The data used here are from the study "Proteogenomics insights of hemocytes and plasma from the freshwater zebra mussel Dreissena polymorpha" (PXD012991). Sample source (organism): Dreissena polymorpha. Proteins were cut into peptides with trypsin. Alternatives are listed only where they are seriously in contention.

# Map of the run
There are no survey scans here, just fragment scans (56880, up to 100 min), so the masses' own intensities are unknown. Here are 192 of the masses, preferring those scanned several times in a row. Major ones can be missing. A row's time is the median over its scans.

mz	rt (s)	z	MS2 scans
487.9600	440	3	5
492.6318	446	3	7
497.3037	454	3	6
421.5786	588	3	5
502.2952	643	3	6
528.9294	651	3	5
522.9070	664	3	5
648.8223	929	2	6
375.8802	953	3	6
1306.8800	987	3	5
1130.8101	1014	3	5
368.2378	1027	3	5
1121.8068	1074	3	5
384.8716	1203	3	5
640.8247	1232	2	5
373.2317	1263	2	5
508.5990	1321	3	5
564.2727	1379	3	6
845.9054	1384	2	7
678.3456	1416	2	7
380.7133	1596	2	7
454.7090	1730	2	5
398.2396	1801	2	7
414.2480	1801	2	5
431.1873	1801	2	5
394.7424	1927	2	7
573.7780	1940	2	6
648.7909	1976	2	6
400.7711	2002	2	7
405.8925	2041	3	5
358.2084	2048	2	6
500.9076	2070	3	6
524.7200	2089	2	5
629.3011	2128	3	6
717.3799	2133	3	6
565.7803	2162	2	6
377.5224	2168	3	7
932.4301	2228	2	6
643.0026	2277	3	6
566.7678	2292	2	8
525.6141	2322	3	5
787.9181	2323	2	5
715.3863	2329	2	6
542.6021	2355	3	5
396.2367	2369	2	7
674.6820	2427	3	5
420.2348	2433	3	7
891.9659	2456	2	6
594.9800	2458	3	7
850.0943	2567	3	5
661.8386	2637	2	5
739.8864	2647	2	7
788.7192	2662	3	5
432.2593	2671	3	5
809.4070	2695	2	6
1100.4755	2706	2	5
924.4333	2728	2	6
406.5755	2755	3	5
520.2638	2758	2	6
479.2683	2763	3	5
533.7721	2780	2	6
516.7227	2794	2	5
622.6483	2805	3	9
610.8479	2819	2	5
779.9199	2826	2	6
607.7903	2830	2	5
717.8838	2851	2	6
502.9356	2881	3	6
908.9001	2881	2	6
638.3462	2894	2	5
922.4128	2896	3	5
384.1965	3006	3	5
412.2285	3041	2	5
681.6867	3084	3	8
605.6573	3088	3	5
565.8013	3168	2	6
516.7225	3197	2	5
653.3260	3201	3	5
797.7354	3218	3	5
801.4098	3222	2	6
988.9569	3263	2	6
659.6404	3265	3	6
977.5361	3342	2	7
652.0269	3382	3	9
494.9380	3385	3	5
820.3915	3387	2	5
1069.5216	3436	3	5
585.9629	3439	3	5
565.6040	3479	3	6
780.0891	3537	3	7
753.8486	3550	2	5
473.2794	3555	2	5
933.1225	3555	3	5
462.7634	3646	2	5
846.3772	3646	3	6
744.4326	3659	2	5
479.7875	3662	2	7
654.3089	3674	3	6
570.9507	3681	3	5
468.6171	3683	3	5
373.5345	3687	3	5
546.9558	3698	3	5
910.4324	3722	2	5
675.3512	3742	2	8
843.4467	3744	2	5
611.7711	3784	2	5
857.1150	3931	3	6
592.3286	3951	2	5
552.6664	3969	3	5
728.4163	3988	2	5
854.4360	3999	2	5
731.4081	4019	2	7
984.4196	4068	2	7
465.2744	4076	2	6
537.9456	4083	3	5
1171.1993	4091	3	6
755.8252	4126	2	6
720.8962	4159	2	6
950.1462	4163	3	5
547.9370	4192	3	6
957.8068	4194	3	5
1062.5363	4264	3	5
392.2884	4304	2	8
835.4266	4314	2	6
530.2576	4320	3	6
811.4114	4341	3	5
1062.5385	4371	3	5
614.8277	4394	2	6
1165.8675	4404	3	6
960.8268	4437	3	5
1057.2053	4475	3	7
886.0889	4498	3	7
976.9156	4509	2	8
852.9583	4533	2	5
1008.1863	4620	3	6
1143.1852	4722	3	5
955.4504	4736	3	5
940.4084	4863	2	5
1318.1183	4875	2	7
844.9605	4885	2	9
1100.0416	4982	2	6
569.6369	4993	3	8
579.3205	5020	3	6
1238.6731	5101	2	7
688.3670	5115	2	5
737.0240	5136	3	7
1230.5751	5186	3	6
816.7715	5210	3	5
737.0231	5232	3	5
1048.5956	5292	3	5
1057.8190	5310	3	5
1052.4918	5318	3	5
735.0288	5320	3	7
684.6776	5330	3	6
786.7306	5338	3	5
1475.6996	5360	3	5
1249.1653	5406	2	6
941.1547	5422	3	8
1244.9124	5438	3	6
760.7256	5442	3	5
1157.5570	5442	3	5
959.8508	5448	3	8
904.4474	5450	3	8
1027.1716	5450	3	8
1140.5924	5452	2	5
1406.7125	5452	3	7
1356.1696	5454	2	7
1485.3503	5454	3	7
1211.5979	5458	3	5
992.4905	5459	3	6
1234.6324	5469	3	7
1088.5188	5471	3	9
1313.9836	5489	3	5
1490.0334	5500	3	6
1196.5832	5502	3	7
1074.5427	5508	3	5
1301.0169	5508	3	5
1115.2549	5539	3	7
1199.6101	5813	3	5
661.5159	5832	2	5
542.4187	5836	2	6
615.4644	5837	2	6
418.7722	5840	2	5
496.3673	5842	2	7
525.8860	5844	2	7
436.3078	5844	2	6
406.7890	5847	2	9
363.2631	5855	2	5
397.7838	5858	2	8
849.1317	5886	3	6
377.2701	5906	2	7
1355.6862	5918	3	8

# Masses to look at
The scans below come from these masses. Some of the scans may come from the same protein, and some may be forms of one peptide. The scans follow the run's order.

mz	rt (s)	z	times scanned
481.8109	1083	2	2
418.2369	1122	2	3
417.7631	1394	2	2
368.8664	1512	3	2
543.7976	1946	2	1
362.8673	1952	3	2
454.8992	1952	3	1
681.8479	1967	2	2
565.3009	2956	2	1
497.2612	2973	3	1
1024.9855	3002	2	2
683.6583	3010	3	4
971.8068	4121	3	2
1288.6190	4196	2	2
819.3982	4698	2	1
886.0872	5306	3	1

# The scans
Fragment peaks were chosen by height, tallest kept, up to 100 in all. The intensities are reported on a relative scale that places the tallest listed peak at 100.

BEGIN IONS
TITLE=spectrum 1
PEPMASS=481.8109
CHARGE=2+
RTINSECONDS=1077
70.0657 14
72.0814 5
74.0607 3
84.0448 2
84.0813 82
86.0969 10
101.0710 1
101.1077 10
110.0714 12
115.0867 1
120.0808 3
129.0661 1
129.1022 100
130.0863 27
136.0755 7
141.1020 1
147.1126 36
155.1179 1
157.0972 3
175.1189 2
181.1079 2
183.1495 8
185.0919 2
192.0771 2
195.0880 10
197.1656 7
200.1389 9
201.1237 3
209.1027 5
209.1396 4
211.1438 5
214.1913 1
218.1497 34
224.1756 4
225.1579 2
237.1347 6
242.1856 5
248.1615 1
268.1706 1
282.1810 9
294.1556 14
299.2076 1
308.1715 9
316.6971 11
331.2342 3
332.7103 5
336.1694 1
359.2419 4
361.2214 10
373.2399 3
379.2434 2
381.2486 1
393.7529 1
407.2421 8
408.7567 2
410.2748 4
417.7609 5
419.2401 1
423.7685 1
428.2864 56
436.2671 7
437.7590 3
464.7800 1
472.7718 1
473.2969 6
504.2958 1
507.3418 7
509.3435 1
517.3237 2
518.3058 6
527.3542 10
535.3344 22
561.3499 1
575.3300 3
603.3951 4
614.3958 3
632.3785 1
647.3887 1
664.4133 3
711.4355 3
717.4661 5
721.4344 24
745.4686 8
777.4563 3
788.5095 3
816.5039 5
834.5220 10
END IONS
Best match: KLGHVPIAK
Match confidence: 99%
Protein: phosphoenolpyruvate carboxykinase (GTP) (DPMN_174514, A0A9D4E6I1)
Assigned peaks:
ion	m/z
immonium P	70.0657
immonium V	72.0814
immonium K-NH3	84.0813
immonium L/I	86.0969
a1	101.1077
immonium H	110.0714
y1-H2O	129.1022
y1-NH3	130.0863
y1	147.1126
PI-CO internal	183.1495
GH internal	195.0880
y2-H2O	200.1389
y2-NH3	201.1237
HV-CO internal	209.1396
PI internal	211.1438
a2	214.1913
y2	218.1497
b2-H2O	224.1756
b2-NH3	225.1579
HV internal	237.1347
b2	242.1856
b5++	268.1706
b3-NH3	282.1810
GHV internal	294.1556
b3	299.2076
LGH internal	308.1715
b6++	316.6971
y3	331.2342
y6++	332.7103
y7++	361.2214
b7++	373.2399
VPIA internal	381.2486
LGHV internal	407.2421
b8++	408.7567
y4-H2O	410.2748
y8++	417.7609
b4-NH3	419.2401
y4	428.2864
b4	436.2671
parent-NH3++	473.2969
a5	507.3418
b5-H2O	517.3237
b5-NH3	518.3058
y5	527.3542
b5	535.3344
y6-NH3	647.3887
y6	664.4133
y7	721.4344
b7	745.4686
a8	788.5095
b8	816.5039
y8	834.5220

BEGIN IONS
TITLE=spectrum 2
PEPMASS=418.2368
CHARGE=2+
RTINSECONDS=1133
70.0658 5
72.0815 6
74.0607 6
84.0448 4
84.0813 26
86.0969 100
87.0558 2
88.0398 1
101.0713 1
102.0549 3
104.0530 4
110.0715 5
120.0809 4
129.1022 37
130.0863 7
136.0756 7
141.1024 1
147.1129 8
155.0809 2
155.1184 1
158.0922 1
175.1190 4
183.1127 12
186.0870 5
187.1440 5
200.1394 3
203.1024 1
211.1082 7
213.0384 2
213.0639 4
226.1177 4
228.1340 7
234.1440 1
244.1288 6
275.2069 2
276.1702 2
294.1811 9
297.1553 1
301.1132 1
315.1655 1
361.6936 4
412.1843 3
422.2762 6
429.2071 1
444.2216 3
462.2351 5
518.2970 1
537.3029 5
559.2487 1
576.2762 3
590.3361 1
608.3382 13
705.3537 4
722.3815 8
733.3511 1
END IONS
Best match: LNADKFK
Match confidence: 99%
Protein: Tumor suppressor candidate 3 (DPMN_116978, A0A9D4KPN3)
Assigned peaks:
ion	m/z
immonium K-NH3	84.0813
immonium L/I	86.0969
immonium N	87.0558
immonium D	88.0398
immonium F	120.0809
y1-H2O	129.1022
y1-NH3	130.0863
y1	147.1129
NA-CO internal	158.0922
NA internal	186.0870
a2	200.1394
b2-NH3	211.1082
b2	228.1340
DK internal	244.1288
y2-H2O	276.1702
y2	294.1811
NAD internal	301.1132
ADK internal	315.1655
y6++	361.6936
y3	422.2762
NADK internal	429.2071
ADKF internal	462.2351
y4	537.3029
y5	608.3382
y6-NH3	705.3537
y6	722.3815

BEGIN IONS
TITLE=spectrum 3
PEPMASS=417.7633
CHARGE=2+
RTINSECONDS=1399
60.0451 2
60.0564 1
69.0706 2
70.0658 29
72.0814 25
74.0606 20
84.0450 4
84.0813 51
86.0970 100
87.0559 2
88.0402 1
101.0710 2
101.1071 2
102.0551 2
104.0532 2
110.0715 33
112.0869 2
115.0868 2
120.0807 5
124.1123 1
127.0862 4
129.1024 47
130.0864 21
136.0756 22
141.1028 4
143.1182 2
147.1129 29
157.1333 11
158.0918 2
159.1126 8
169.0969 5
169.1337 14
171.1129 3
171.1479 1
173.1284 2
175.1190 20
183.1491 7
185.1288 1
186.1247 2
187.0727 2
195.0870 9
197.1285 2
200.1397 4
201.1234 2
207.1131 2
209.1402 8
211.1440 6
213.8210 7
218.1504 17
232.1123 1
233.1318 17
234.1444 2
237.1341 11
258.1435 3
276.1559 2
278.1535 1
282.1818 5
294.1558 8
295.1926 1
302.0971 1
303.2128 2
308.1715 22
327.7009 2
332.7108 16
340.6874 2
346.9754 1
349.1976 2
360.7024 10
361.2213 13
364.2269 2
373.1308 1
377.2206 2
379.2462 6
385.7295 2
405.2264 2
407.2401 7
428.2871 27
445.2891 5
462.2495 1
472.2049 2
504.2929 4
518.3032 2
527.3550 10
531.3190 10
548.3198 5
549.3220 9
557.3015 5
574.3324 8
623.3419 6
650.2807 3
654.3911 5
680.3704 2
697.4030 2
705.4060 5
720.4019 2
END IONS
Relative to scan 1, this peptide measures about 128.10 Da lighter. Recurring here: that scan's y1, y2, y4, y5, y6++ and y7++. Moved by the same mass: that scan's b3 to 171.1129 (b2 here), b4 to 308.1715 (b3 here), b5 to 407.2401 (b4 here).
Best match: LGHVPIAK
Match confidence: 99%
Protein: phosphoenolpyruvate carboxykinase (GTP) (DPMN_174514, A0A9D4E6I1)
Assigned peaks:
ion	m/z
immonium P	70.0658
immonium V	72.0814
immonium K-NH3	84.0813
immonium L/I	86.0970
immonium K	101.1071
immonium H	110.0715
y1-H2O	129.1024
y1-NH3	130.0864
a2	143.1182
y1	147.1129
IA-CO internal	157.1333
VP-CO internal	169.1337
b2	171.1129
PI-CO internal	183.1491
IA internal	185.1288
GH internal	195.0870
VP internal	197.1285
y2-H2O	200.1397
y2-NH3	201.1234
HV-CO internal	209.1402
PI internal	211.1440
y2	218.1504
HV internal	237.1341
PIA internal	282.1818
GHV internal	294.1558
b3	308.1715
y6++	332.7108
y7++	361.2213
a4	379.2462
b4	407.2401
y4	428.2871
b5	504.2929
y5	527.3550

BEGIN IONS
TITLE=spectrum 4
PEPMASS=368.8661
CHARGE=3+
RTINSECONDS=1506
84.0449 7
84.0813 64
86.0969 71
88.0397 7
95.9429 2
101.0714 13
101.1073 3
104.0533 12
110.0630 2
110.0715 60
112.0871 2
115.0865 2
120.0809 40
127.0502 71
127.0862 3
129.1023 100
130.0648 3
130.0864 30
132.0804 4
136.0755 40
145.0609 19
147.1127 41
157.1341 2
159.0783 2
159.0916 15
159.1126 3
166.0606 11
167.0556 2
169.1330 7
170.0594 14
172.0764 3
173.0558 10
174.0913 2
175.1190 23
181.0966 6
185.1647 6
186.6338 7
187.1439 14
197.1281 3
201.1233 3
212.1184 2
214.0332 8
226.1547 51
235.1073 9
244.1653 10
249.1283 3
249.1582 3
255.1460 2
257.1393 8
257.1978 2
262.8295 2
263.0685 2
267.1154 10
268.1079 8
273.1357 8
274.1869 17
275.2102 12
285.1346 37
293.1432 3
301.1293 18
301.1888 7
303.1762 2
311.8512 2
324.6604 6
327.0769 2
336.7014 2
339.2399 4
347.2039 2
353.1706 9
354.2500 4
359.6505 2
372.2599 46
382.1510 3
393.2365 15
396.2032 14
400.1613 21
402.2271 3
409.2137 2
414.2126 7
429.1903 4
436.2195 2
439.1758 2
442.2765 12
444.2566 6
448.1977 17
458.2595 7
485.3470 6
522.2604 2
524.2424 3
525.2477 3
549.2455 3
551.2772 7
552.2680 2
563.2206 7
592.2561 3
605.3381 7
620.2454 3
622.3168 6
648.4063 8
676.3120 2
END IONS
Best match: GDFHYLPKK
Match confidence: 99%
Protein: phosphoenolpyruvate carboxykinase (GTP) (DPMN_174514, A0A9D4E6I1)
Assigned peaks:
ion	m/z
immonium K-NH3	84.0813
immonium L/I	86.0969
immonium D	88.0397
immonium K	101.1073
immonium H	110.0715
immonium F	120.0809
y1-H2O	129.1023
y1-NH3	130.0864
immonium Y	136.0755
a2	145.0609
y1	147.1127
b2	173.0558
y3++	186.6338
y2-H2O	257.1978
y2	275.2102
LPK internal	339.2399
y3-H2O	354.2500
y3	372.2599
y6++	393.2365
DFH internal	400.1613
HYL internal	414.2126
b4-H2O	439.1758
FHY internal	448.1977
y7-NH3++	458.2595
y4	485.3470
DFHY internal	563.2206
b5	620.2454
y5	648.4063

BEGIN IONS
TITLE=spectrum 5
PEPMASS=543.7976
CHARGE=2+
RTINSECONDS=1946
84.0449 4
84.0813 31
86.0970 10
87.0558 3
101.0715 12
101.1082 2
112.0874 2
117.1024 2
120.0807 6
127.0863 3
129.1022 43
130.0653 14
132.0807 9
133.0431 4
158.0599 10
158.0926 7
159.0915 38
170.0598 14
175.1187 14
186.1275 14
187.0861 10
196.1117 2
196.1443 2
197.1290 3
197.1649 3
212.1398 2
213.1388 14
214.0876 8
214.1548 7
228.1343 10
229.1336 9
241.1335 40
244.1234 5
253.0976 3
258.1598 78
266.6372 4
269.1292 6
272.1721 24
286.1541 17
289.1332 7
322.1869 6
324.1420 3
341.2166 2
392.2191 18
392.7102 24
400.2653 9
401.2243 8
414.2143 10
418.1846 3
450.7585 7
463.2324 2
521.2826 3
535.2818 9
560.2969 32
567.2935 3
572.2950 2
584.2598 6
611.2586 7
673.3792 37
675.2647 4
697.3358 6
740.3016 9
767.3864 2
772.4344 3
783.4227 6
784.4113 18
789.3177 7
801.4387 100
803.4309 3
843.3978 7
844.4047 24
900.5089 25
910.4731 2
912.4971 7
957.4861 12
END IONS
Best match: WVQIC[+57.0215]KPR
Match confidence: 99%
Protein: phosphoenolpyruvate carboxykinase (GTP) (DPMN_174514, A0A9D4E6I1)
Assigned peaks:
ion	m/z
immonium Q-NH3	84.0449
immonium K-NH3	84.0813
immonium L/I	86.0970
immonium Q	101.0715
immonium K	101.1082
immonium R-NH3	112.0874
immonium C(cam)	133.0431
y1-NH3	158.0926
immonium W	159.0915
y1	175.1187
VQ internal	228.1343
a2	258.1598
y2	272.1721
b2	286.1541
C[+57.0215]K internal	289.1332
VQI internal	341.2166
y6-NH3++	392.7102
y3	400.2653
y6++	401.2243
b3	414.2143
y7++	450.7585
parent-NH3++	535.2818
y4	560.2969
y5	673.3792
y6-NH3	784.4113
y6	801.4387
y7	900.5089

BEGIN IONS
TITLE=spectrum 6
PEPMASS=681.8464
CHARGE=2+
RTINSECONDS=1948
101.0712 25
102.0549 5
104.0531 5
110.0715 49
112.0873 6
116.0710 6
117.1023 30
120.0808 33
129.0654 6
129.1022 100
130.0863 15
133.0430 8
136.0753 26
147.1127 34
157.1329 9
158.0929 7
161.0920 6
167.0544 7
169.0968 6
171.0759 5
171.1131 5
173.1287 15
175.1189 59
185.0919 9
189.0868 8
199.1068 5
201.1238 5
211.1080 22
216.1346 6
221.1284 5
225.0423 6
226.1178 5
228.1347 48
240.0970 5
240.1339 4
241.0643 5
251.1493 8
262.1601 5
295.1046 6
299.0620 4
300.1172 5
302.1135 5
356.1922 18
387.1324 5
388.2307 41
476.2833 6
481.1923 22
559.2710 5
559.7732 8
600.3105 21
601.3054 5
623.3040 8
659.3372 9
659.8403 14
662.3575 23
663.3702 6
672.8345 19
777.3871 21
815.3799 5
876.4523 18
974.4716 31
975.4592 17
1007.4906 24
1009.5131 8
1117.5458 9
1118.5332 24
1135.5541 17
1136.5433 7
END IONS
Best match: VQQMVDWNSKK
Match confidence: 99%
Protein: Tumor suppressor candidate 3 (DPMN_116978, A0A9D4KPN3)
Assigned peaks:
ion	m/z
immonium Q	101.0712
immonium M	104.0531
y1-H2O	129.1022
y1-NH3	130.0863
y1	147.1127
b2-NH3	211.1080
b2	228.1347
b3	356.1922
y4	476.2833
y9-H2O++	559.2710
y9-NH3++	559.7732
y10-H2O++	623.3040
y5	662.3575
parent-H2O++	672.8345
y6	777.3871
y7	876.4523
y8	1007.4906
y9-H2O	1117.5458
y9-NH3	1118.5332
y9	1135.5541

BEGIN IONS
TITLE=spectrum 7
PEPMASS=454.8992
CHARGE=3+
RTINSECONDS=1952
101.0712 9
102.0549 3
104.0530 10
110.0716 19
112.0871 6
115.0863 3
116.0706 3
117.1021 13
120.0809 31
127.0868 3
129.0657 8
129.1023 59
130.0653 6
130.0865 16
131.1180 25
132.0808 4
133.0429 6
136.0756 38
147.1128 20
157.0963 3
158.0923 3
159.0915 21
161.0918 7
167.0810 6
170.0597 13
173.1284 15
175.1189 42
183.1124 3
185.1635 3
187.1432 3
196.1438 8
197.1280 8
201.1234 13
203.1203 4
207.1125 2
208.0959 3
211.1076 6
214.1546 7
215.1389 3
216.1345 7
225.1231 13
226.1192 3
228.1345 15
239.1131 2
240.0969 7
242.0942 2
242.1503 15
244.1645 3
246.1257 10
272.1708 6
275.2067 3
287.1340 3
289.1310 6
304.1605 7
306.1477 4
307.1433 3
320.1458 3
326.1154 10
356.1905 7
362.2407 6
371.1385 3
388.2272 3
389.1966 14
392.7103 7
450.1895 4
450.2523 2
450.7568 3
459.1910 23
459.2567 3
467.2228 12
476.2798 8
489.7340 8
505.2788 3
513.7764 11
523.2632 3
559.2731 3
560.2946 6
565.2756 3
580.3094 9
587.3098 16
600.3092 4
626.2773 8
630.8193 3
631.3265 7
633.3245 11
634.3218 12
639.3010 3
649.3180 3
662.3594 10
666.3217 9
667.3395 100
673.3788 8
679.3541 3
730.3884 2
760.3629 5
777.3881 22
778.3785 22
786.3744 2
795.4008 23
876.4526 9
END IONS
The same neutral mass as scan 6, at another charge and at about the same time. Recurring here: that scan's b2, b3, y1, y4, y5, y6 and y7.
Best match: VQQMVDWNSKK
Match confidence: 99%
Protein: Tumor suppressor candidate 3 (DPMN_116978, A0A9D4KPN3)
Assigned peaks:
ion	m/z
immonium Q	101.0712
immonium M	104.0530
y1-H2O	129.1023
y1-NH3	130.0865
y1	147.1128
immonium W	159.0915
b2-NH3	211.1076
b2	228.1345
y2	275.2067
b3	356.1905
y3	362.2407
y6++	389.1966
y4-NH3	459.2567
y4	476.2798
y9-H2O++	559.2731
y5	662.3594
y6-NH3	760.3629
y6	777.3881
y7	876.4526

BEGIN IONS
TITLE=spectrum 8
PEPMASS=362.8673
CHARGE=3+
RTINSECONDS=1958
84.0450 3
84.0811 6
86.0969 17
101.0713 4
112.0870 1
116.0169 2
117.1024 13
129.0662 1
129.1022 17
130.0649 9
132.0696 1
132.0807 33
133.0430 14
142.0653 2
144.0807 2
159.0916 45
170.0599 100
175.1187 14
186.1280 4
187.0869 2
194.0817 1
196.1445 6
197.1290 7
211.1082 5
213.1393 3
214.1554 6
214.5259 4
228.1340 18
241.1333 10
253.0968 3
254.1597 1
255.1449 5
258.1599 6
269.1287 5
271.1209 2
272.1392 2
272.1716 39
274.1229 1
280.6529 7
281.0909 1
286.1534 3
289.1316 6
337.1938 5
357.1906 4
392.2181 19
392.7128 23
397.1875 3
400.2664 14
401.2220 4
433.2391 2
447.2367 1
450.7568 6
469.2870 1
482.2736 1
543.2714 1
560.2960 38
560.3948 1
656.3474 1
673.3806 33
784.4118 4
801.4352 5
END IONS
Same neutral mass as scan 5, in a different charge state and at about the same time. The peaks in common include that scan's y1, y2, y3, y4, y5, y6, y6++ and y7++.
Best match: WVQIC[+57.0215]KPR
Match confidence: 99%
Protein: phosphoenolpyruvate carboxykinase (GTP) (DPMN_174514, A0A9D4E6I1)
Assigned peaks:
ion	m/z
immonium Q-NH3	84.0450
immonium K-NH3	84.0811
immonium L/I	86.0969
immonium Q	101.0713
immonium R-NH3	112.0870
immonium C(cam)	133.0430
immonium W	159.0916
y1	175.1187
VQ internal	228.1340
y2-H2O	254.1597
y2-NH3	255.1449
a2	258.1599
y4-NH3++	272.1392
y2	272.1716
IC[+57.0215] internal	274.1229
y4++	280.6529
b2	286.1534
C[+57.0215]K internal	289.1316
y5++	337.1938
parent-NH3+++	357.1906
y6-NH3++	392.7128
b3-NH3	397.1875
y3	400.2664
y6++	401.2220
y7++	450.7568
y4-NH3	543.2714
y4	560.2960
y5-NH3	656.3474
y5	673.3806
y6-NH3	784.4118
y6	801.4352

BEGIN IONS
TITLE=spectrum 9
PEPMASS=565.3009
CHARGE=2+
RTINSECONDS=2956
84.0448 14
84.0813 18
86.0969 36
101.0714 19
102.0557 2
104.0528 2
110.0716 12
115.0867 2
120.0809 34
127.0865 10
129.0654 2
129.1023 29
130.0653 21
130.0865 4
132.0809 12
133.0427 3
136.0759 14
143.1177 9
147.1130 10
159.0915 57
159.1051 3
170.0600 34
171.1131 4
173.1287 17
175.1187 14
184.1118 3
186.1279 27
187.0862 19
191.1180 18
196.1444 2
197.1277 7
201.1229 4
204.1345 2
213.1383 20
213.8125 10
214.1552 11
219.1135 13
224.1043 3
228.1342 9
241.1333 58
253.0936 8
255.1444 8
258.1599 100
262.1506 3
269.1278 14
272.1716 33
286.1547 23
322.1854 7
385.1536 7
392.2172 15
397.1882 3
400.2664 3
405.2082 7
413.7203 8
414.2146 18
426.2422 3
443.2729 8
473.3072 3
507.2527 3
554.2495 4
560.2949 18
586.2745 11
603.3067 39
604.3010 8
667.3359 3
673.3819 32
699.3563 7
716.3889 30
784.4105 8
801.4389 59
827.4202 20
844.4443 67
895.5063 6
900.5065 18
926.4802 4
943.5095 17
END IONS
Against scan 5, the neutral mass is about 43.01 Da heavier. Recurring here: scan 5's b2, b3, y1 and y2. Moved by the same mass: that scan's y3 to 443.2729, y4 to 603.3067, y5 to 716.3889, y6 to 844.4443, y7 to 943.5095.
Best match: WVQIC[+57.0215]K[+43.0058]PR
Match confidence: 90%
Protein: phosphoenolpyruvate carboxykinase (GTP) (DPMN_174514, A0A9D4E6I1)
Assigned peaks:
ion	m/z
immonium Q-NH3	84.0448
immonium L/I	86.0969
immonium Q	101.0714
immonium C(cam)	133.0427
immonium W	159.0915
y1	175.1187
VQ internal	228.1342
y2-NH3	255.1444
a2	258.1599
y2	272.1716
b2	286.1547
b3-NH3	397.1882
b3	414.2146
y3-NH3	426.2422
y3	443.2729
y4-NH3	586.2745
y4	603.3067
y5-NH3	699.3563
y5	716.3889
y6-NH3	827.4202
y6	844.4443
y7-NH3	926.4802
y7	943.5095

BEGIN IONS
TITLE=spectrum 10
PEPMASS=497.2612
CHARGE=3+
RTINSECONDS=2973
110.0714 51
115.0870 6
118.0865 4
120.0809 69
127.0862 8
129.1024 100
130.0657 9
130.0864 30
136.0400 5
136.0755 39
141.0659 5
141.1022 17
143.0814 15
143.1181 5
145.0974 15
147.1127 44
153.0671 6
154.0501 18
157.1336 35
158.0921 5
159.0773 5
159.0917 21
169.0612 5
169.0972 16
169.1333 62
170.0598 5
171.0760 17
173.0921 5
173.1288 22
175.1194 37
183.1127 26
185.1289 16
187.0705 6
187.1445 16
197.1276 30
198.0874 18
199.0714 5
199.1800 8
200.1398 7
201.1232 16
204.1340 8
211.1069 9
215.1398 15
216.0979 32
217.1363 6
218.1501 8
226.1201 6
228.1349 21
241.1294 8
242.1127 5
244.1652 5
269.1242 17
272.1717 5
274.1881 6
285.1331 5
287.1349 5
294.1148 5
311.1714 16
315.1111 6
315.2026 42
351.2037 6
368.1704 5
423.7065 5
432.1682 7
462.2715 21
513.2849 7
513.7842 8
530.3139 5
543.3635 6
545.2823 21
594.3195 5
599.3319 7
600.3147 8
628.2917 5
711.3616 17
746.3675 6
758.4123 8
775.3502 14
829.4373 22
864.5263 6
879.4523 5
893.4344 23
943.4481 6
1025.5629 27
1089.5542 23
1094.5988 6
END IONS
Best match: INTAPVFM[+15.9949]HFPAK with an M+1 precursor
Match confidence: 99%
Protein: Tumor suppressor candidate 3 (DPMN_116978, A0A9D4KPN3)
Assigned peaks:
ion	m/z
immonium H	110.0714
immonium F	120.0809
y1-H2O	129.1024
y1-NH3	130.0864
y1	147.1127
a2	200.1398
y2-NH3	201.1232
b2-NH3	211.1069
y2	218.1501
b2	228.1349
NTA-H2O internal	269.1242
NTA internal	287.1349
b3-H2O	311.1714
y3	315.2026
FM[+15.9949]H internal	432.1682
y4	462.2715
y9-CH4SO++	513.2849
y9-CH4SO++ isotope	513.7842
y9++	545.2823
y5	599.3319
PVFM[+15.9949]H internal	628.2917
y6	746.3675
y7-CH4SO	829.4373
y7	893.4344
y9-CH4SO	1025.5629
y9	1089.5542

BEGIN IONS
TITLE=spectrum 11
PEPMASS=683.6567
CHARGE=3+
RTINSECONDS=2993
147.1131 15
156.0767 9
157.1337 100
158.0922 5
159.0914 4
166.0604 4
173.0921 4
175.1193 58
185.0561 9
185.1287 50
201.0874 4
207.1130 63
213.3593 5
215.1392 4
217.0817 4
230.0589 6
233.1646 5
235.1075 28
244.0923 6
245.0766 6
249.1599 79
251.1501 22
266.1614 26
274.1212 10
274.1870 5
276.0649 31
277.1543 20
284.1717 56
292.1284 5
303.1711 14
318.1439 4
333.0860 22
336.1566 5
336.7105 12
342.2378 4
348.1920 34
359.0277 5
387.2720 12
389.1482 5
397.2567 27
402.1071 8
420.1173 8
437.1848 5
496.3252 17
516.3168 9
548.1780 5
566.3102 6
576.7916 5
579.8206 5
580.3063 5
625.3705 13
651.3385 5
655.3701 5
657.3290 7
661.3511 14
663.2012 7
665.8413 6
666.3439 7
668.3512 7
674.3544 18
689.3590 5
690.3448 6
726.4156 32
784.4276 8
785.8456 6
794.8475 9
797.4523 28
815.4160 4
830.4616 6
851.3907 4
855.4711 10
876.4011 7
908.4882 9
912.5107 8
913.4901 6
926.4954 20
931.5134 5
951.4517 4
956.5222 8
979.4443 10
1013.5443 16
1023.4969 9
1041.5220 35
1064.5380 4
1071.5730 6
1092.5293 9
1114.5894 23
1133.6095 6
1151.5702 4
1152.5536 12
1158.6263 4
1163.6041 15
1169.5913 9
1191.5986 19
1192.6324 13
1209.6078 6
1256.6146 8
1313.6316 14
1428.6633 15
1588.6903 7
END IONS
Best match: AIYIC[+57.0215]DGSQDEATEVIHK
Match confidence: 99%
Protein: phosphoenolpyruvate carboxykinase (GTP) (DPMN_174514, A0A9D4E6I1)
Assigned peaks:
ion	m/z
y1	147.1131
a2	157.1337
b2	185.1287
y2-H2O	266.1614
y2	284.1717
C[+57.0215]DG internal	333.0860
b3	348.1920
IC[+57.0215]D internal	389.1482
y3	397.2567
C[+57.0215]DGS internal	420.1173
YIC[+57.0215] internal	437.1848
y4	496.3252
y5	625.3705
y6	726.4156
y14-H2O++	785.8456
y14++	794.8475
y7	797.4523
y15++	851.3907
y8-H2O	908.4882
y8	926.4954
y9	1041.5220
y10-H2O	1151.5702
y10-NH3	1152.5536
y10	1169.5913
y11	1256.6146
y12	1313.6316
y13	1428.6633
y14	1588.6903

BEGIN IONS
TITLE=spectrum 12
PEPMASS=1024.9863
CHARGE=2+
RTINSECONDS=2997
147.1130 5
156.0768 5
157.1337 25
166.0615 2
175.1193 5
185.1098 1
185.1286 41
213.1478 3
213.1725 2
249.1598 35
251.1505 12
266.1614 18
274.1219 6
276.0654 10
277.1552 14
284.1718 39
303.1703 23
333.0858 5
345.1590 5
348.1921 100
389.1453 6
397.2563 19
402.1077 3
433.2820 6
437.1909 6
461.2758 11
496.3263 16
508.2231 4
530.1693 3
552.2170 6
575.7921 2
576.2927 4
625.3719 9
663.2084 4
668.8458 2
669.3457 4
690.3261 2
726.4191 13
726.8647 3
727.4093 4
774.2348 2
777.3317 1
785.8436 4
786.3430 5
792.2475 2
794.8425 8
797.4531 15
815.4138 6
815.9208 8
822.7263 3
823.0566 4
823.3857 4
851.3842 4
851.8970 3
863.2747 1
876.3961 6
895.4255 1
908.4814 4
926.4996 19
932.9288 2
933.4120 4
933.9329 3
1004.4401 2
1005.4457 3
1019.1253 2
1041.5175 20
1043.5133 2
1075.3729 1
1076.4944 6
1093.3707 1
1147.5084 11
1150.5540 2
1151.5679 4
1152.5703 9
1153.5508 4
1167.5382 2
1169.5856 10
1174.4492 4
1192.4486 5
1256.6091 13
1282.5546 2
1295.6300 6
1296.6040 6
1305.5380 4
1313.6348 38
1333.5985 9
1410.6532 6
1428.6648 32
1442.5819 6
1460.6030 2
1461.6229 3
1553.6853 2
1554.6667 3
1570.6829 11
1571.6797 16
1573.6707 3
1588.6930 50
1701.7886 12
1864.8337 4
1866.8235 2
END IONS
The same neutral mass as scan 11, in a different charge state and at about the same time. Recurring here: that scan's y9, y10, y11, y12, y13, y14, y14++ and y15++.
Best match: AIYIC[+57.0215]DGSQDEATEVIHK
Match confidence: 99%
Protein: phosphoenolpyruvate carboxykinase (GTP) (DPMN_174514, A0A9D4E6I1)
Assigned peaks:
ion	m/z
y1	147.1130
a2	157.1337
b2	185.1286
IY-CO internal	249.1598
IH internal	251.1505
y2-H2O	266.1614
IC[+57.0215] internal	274.1219
C[+57.0215]D internal	276.0654
IY internal	277.1552
y2	284.1718
C[+57.0215]DG internal	333.0858
b3	348.1921
y3	397.2563
a4	433.2820
b4	461.2758
y4	496.3263
YIC[+57.0215]D internal	552.2170
y10-H2O++	576.2927
y5	625.3719
y6	726.4191
y14-H2O++	785.8436
y14-NH3++	786.3430
y14++	794.8425
y7	797.4531
y15++	851.3842
y8-H2O	908.4814
y8	926.4996
y16++	932.9288
y9	1041.5175
y10-H2O	1151.5679
y10-NH3	1152.5703
y10	1169.5856
y11	1256.6091
y12-H2O	1295.6300
y12-NH3	1296.6040
b12-H2O	1305.5380
y12	1313.6348
y13-H2O	1410.6532
y13	1428.6648
y14-H2O	1570.6829
y14-NH3	1571.6797
y14	1588.6930
y15	1701.7886
y16	1864.8337

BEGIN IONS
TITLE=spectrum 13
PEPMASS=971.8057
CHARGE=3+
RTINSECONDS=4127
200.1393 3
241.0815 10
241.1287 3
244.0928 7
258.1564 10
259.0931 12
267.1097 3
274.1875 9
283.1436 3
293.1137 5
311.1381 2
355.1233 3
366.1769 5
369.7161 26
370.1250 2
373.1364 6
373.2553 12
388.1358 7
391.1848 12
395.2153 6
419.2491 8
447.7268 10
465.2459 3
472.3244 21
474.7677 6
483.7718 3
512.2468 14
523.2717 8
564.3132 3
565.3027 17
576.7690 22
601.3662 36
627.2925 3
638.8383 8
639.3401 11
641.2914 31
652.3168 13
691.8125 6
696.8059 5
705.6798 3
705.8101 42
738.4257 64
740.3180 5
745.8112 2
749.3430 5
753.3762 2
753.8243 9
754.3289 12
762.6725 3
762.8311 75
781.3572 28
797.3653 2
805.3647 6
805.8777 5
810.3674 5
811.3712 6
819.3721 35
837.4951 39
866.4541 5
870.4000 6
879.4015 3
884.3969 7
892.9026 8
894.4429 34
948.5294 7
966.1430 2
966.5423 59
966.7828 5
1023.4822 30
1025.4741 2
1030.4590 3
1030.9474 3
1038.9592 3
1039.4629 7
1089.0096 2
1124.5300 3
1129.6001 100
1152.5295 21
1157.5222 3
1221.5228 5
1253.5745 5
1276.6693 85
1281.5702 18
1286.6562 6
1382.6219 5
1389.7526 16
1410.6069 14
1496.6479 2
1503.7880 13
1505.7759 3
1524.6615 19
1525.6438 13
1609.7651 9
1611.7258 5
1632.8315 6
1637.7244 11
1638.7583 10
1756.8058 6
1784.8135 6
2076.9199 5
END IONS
Best match: TRHQEEIEEEENLFYEVHEVVVR
Match confidence: 99%
Protein: phosphoenolpyruvate carboxykinase (GTP) (DPMN_174514, A0A9D4E6I1)
Assigned peaks:
ion	m/z
EE-H2O internal	241.0815
b2-NH3	241.1287
EN internal	244.0928
b2	258.1564
EE internal	259.0931
HE internal	267.1097
y2	274.1875
FY-CO internal	283.1436
YE internal	293.1137
FY internal	311.1381
EEN-H2O internal	355.1233
EVH internal	366.1769
y6++	369.7161
EEE-H2O internal	370.1250
EEN internal	373.1364
y3	373.2553
EEE internal	388.1358
b6++	391.1848
b3	395.2153
y7++	419.2491
b7++	447.7268
VHEV internal	465.2459
y4	472.3244
y8-H2O++	474.7677
y8++	483.7718
b8++	512.2468
b4	523.2717
y9++	565.3027
b9++	576.7690
y5	601.3662
y10++	638.8383
y10++ isotope	639.3401
b10++	641.2914
b5	652.3168
b11-H2O++	696.8059
b11++	705.8101
y6	738.4257
b12-H2O++	753.8243
b12-H2O++ isotope	754.3289
b12++	762.8311
b6	781.3572
b13-H2O++	810.3674
b13++	819.3721
y7	837.4951
a7	866.4541
b14-NH3++	884.3969
b14++	892.9026
b7	894.4429
y8-H2O	948.5294
y8	966.5423
b8	1023.4822
b16++	1038.9592
b16++ isotope	1039.4629
a9	1124.5300
y9	1129.6001
b9	1152.5295
a10	1253.5745
y10	1276.6693
b10	1281.5702
a11	1382.6219
y11	1389.7526
b11	1410.6069
y12	1503.7880
b12	1524.6615
y13	1632.8315
b13	1637.7244
a14	1756.8058
b14	1784.8135
b16	2076.9199

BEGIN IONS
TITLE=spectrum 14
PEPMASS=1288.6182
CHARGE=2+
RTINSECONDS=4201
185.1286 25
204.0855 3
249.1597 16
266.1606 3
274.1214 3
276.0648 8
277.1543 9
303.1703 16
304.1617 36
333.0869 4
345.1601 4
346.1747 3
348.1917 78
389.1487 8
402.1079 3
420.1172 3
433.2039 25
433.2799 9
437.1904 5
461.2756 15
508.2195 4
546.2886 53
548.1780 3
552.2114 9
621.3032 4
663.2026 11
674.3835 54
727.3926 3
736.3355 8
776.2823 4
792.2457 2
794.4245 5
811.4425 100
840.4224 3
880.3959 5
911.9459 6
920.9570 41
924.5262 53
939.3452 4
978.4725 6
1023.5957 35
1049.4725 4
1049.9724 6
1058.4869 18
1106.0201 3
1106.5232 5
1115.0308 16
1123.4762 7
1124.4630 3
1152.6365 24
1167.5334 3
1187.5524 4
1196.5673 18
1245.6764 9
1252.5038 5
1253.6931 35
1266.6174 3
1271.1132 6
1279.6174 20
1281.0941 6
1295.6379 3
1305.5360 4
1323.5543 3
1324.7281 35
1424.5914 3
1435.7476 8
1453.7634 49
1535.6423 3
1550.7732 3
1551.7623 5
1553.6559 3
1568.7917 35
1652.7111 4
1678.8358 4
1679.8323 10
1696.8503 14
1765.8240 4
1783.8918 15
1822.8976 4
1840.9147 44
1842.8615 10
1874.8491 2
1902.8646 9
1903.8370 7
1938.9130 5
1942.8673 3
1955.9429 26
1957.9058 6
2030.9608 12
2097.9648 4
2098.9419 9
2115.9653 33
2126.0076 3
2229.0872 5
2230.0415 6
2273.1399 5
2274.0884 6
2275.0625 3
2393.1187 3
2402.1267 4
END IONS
Against scan 12, this peptide measures about 527.26 Da heavier. The peaks in common include that scan's b2, b3 and b4. Moved by the same mass: scan 12's y1 to 674.3835 (y5 here), y2 to 811.4425 (y6 here), y3 to 924.5262 (y7 here), y4 to 1023.5957 (y8 here), y5 to 1152.6365 (y9 here).
Best match: AIYIC[+57.0215]DGSQDEATEVIHKLEER
Match confidence: 99%
Protein: phosphoenolpyruvate carboxykinase (GTP) (DPMN_174514, A0A9D4E6I1)
Assigned peaks:
ion	m/z
b2	185.1286
IY-CO internal	249.1597
HK internal	266.1606
IC[+57.0215] internal	274.1214
C[+57.0215]D internal	276.0648
IY internal	277.1543
y2	304.1617
C[+57.0215]DG internal	333.0869
b3	348.1917
IC[+57.0215]D internal	389.1487
C[+57.0215]DGS internal	420.1172
y3	433.2039
a4	433.2799
b4	461.2756
y4	546.2886
YIC[+57.0215]D internal	552.2114
b5	621.3032
y5	674.3835
y12++	727.3926
b6	736.3355
y6-NH3	794.4245
y6	811.4425
y14-NH3++	840.4224
b8	880.3959
y16-H2O++	911.9459
y16++	920.9570
y7	924.5262
y17++	978.4725
y8	1023.5957
y18-H2O++	1049.4725
y18-NH3++	1049.9724
y18++	1058.4869
y19-H2O++	1106.0201
y19-NH3++	1106.5232
y19++	1115.0308
b10	1123.4762
y9	1152.6365
y20-H2O++	1187.5524
y20++	1196.5673
b11	1252.5038
y10	1253.6931
parent-H2O++	1279.6174
b12-H2O	1305.5360
b12	1323.5543
y11	1324.7281
b13	1424.5914
y12-H2O	1435.7476
y12	1453.7634
b14-H2O	1535.6423
y13-H2O	1550.7732
y13-NH3	1551.7623
b14	1553.6559
y13	1568.7917
b15	1652.7111
y14-H2O	1678.8358
y14-NH3	1679.8323
y14	1696.8503
y15	1783.8918
y16-H2O	1822.8976
y16	1840.9147
b17	1902.8646
y17-NH3	1938.9130
y17	1955.9429
b18	2030.9608
y18-H2O	2097.9648
y18-NH3	2098.9419
y18	2115.9653
b19-H2O	2126.0076
b21	2402.1267

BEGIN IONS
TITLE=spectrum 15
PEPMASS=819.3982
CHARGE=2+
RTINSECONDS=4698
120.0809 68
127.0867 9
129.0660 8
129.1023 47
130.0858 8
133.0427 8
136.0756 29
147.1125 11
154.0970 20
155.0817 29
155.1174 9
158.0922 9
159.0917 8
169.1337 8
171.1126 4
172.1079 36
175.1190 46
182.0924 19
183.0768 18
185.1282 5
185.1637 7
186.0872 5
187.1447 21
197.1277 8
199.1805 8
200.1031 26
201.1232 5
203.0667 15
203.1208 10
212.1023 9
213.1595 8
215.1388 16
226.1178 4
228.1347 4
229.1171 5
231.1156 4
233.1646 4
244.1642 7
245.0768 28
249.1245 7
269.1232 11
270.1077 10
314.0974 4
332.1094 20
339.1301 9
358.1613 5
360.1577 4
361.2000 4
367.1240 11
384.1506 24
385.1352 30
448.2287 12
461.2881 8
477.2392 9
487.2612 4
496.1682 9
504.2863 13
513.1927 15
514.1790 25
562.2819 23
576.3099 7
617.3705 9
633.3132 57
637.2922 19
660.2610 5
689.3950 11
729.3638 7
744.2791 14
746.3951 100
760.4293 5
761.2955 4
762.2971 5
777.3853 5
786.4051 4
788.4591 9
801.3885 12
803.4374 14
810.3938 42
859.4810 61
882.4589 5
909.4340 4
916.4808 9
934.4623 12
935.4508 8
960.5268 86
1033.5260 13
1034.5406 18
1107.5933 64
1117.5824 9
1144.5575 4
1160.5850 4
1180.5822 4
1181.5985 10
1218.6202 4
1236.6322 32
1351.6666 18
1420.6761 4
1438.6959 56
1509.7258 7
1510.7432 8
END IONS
Best match: QASDEFTILANSWR
Match confidence: 99%
Protein: Tumor suppressor candidate 3 (DPMN_116978, A0A9D4KPN3)
Assigned peaks:
ion	m/z
immonium F	120.0809
y1-NH3	158.0922
immonium W	159.0917
a2	172.1079
y1	175.1190
b2-H2O	182.0924
b2-NH3	183.0768
LA internal	185.1282
AN internal	186.0872
TI-CO internal	187.1447
TI-H2O internal	197.1277
b2	200.1031
SD internal	203.0667
TI internal	215.1388
DE internal	245.0768
FT internal	249.1245
b3-H2O	269.1232
b3-NH3	270.1077
SDE-H2O internal	314.0974
SDE internal	332.1094
y2	361.2000
b4-H2O	384.1506
b4-NH3	385.1352
y3	448.2287
b5-H2O	513.1927
b5-NH3	514.1790
y4	562.2819
y5	633.3132
b6-H2O	660.2610
y6-NH3	729.3638
y6	746.3951
b7-NH3	762.2971
parent-H2O++	810.3938
y7	859.4810
y8	960.5268
y9	1107.5933
y10-H2O	1218.6202
y10	1236.6322
y11	1351.6666
y12-H2O	1420.6761
y12	1438.6959
y13	1509.7258
Apparently also in the isolation window: VMEDGDLKIGEIQEIVLVGGSTR/3 at m/z 820.10, with b2 231.1156, b3 360.1577, y5 477.2392, y6 576.3099, y7 689.3950, y8 788.4591

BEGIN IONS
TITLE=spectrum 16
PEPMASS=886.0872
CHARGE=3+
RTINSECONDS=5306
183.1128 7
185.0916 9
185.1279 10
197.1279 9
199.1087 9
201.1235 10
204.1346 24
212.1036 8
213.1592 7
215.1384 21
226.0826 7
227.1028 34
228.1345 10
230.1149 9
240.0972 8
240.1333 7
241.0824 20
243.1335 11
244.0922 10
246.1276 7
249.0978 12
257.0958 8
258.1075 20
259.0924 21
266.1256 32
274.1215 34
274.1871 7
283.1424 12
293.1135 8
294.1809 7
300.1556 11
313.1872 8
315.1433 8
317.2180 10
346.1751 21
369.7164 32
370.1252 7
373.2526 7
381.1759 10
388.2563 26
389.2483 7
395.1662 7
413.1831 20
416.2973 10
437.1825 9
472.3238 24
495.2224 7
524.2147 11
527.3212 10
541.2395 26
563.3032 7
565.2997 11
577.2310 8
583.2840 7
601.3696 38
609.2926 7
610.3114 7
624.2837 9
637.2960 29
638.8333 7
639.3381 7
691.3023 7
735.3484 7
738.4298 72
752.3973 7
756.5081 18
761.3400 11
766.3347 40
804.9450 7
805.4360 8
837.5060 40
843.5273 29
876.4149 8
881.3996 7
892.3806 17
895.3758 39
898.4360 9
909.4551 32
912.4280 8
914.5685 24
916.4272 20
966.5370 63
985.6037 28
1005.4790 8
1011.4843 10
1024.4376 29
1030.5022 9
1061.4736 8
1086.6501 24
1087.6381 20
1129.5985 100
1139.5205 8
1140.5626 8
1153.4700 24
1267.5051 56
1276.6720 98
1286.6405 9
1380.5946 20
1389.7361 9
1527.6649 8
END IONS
Relative to scan 13, the neutral mass is about 257.16 Da lighter. Shared peaks include scan 13's y6++, y7, y8, y9, y9++, y10, y10++ and y11. Moved by the same mass: that scan's b5 to 395.1662 (b3 here), b6 to 524.2147 (b4 here), b7 to 637.2960 (b5 here), b8 to 766.3347 (b6 here), b9 to 895.3758 (b7 here).
Best match: HQEEIEEEENLFYEVHEVVVR
Match confidence: 99%
Protein: phosphoenolpyruvate carboxykinase (GTP) (DPMN_174514, A0A9D4E6I1)
Assigned peaks:
ion	m/z
EI-CO internal	215.1384
EN-H2O internal	226.0826
NL internal	228.1345
QE-CO internal	230.1149
QE-H2O internal	240.0972
EE-H2O internal	241.0824
EI internal	243.1335
EN internal	244.0922
b2-NH3	249.0978
QE internal	258.1075
EE internal	259.0924
b2	266.1256
y2	274.1871
YE internal	293.1135
y6++	369.7164
y3	373.2526
b3	395.1662
y4	472.3238
EVHE internal	495.2224
b4	524.2147
y9++	565.2997
b9++	577.2310
y5	601.3696
b5	637.2960
y10++	638.8333
y10++ isotope	639.3381
y6	738.4298
y12++	752.3973
b6	766.3347
y7	837.5060
b7	895.3758
y8	966.5370
b8	1024.4376
y9	1129.5985
b9	1153.4700
b10	1267.5051
y10	1276.6720
b11	1380.5946
y11	1389.7361
b12	1527.6649

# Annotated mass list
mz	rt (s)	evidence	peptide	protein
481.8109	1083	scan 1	KLGHVPIAK	phosphoenolpyruvate carboxykinase (GTP) (A0A9D4E6I1)
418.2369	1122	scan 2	LNADKFK	Tumor suppressor candidate 3 (A0A9D4KPN3)
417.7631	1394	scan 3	LGHVPIAK	phosphoenolpyruvate carboxykinase (GTP) (A0A9D4E6I1)
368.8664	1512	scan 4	GDFHYLPKK	phosphoenolpyruvate carboxykinase (GTP) (A0A9D4E6I1)
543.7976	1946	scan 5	WVQIC[+57.0215]KPR	phosphoenolpyruvate carboxykinase (GTP) (A0A9D4E6I1)
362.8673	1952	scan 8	WVQIC[+57.0215]KPR	phosphoenolpyruvate carboxykinase (GTP) (A0A9D4E6I1)
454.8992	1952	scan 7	VQQMVDWNSKK	Tumor suppressor candidate 3 (A0A9D4KPN3)
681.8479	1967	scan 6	VQQMVDWNSKK	Tumor suppressor candidate 3 (A0A9D4KPN3)
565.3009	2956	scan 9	WVQIC[+57.0215]K[+43.0058]PR	phosphoenolpyruvate carboxykinase (GTP) (A0A9D4E6I1)
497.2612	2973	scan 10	INTAPVFM[+15.9949]HFPAK with an M+1 precursor	Tumor suppressor candidate 3 (A0A9D4KPN3)
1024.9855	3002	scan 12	AIYIC[+57.0215]DGSQDEATEVIHK	phosphoenolpyruvate carboxykinase (GTP) (A0A9D4E6I1)
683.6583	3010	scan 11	AIYIC[+57.0215]DGSQDEATEVIHK	phosphoenolpyruvate carboxykinase (GTP) (A0A9D4E6I1)
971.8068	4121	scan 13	TRHQEEIEEEENLFYEVHEVVVR	phosphoenolpyruvate carboxykinase (GTP) (A0A9D4E6I1)
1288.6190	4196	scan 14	AIYIC[+57.0215]DGSQDEATEVIHKLEER	phosphoenolpyruvate carboxykinase (GTP) (A0A9D4E6I1)
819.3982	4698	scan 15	QASDEFTILANSWR	Tumor suppressor candidate 3 (A0A9D4KPN3)
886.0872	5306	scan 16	HQEEIEEEENLFYEVHEVVVR	phosphoenolpyruvate carboxykinase (GTP) (A0A9D4E6I1)

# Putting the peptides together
- Scans 1, 3, 4, 5, 8, 9, 11, 12, 13, 14 and 16: 8 peptides of phosphoenolpyruvate carboxykinase (GTP) (DPMN_174514, A0A9D4E6I1). These scans cover residues 4-44 and 52-81 of its 650 residues.
- Scans 2, 6, 7, 10 and 15: 4 peptides of Tumor suppressor candidate 3 (DPMN_116978, A0A9D4KPN3). These scans cover residues 36-46, 51-57, 87-100 and 128-140 of its 330 residues.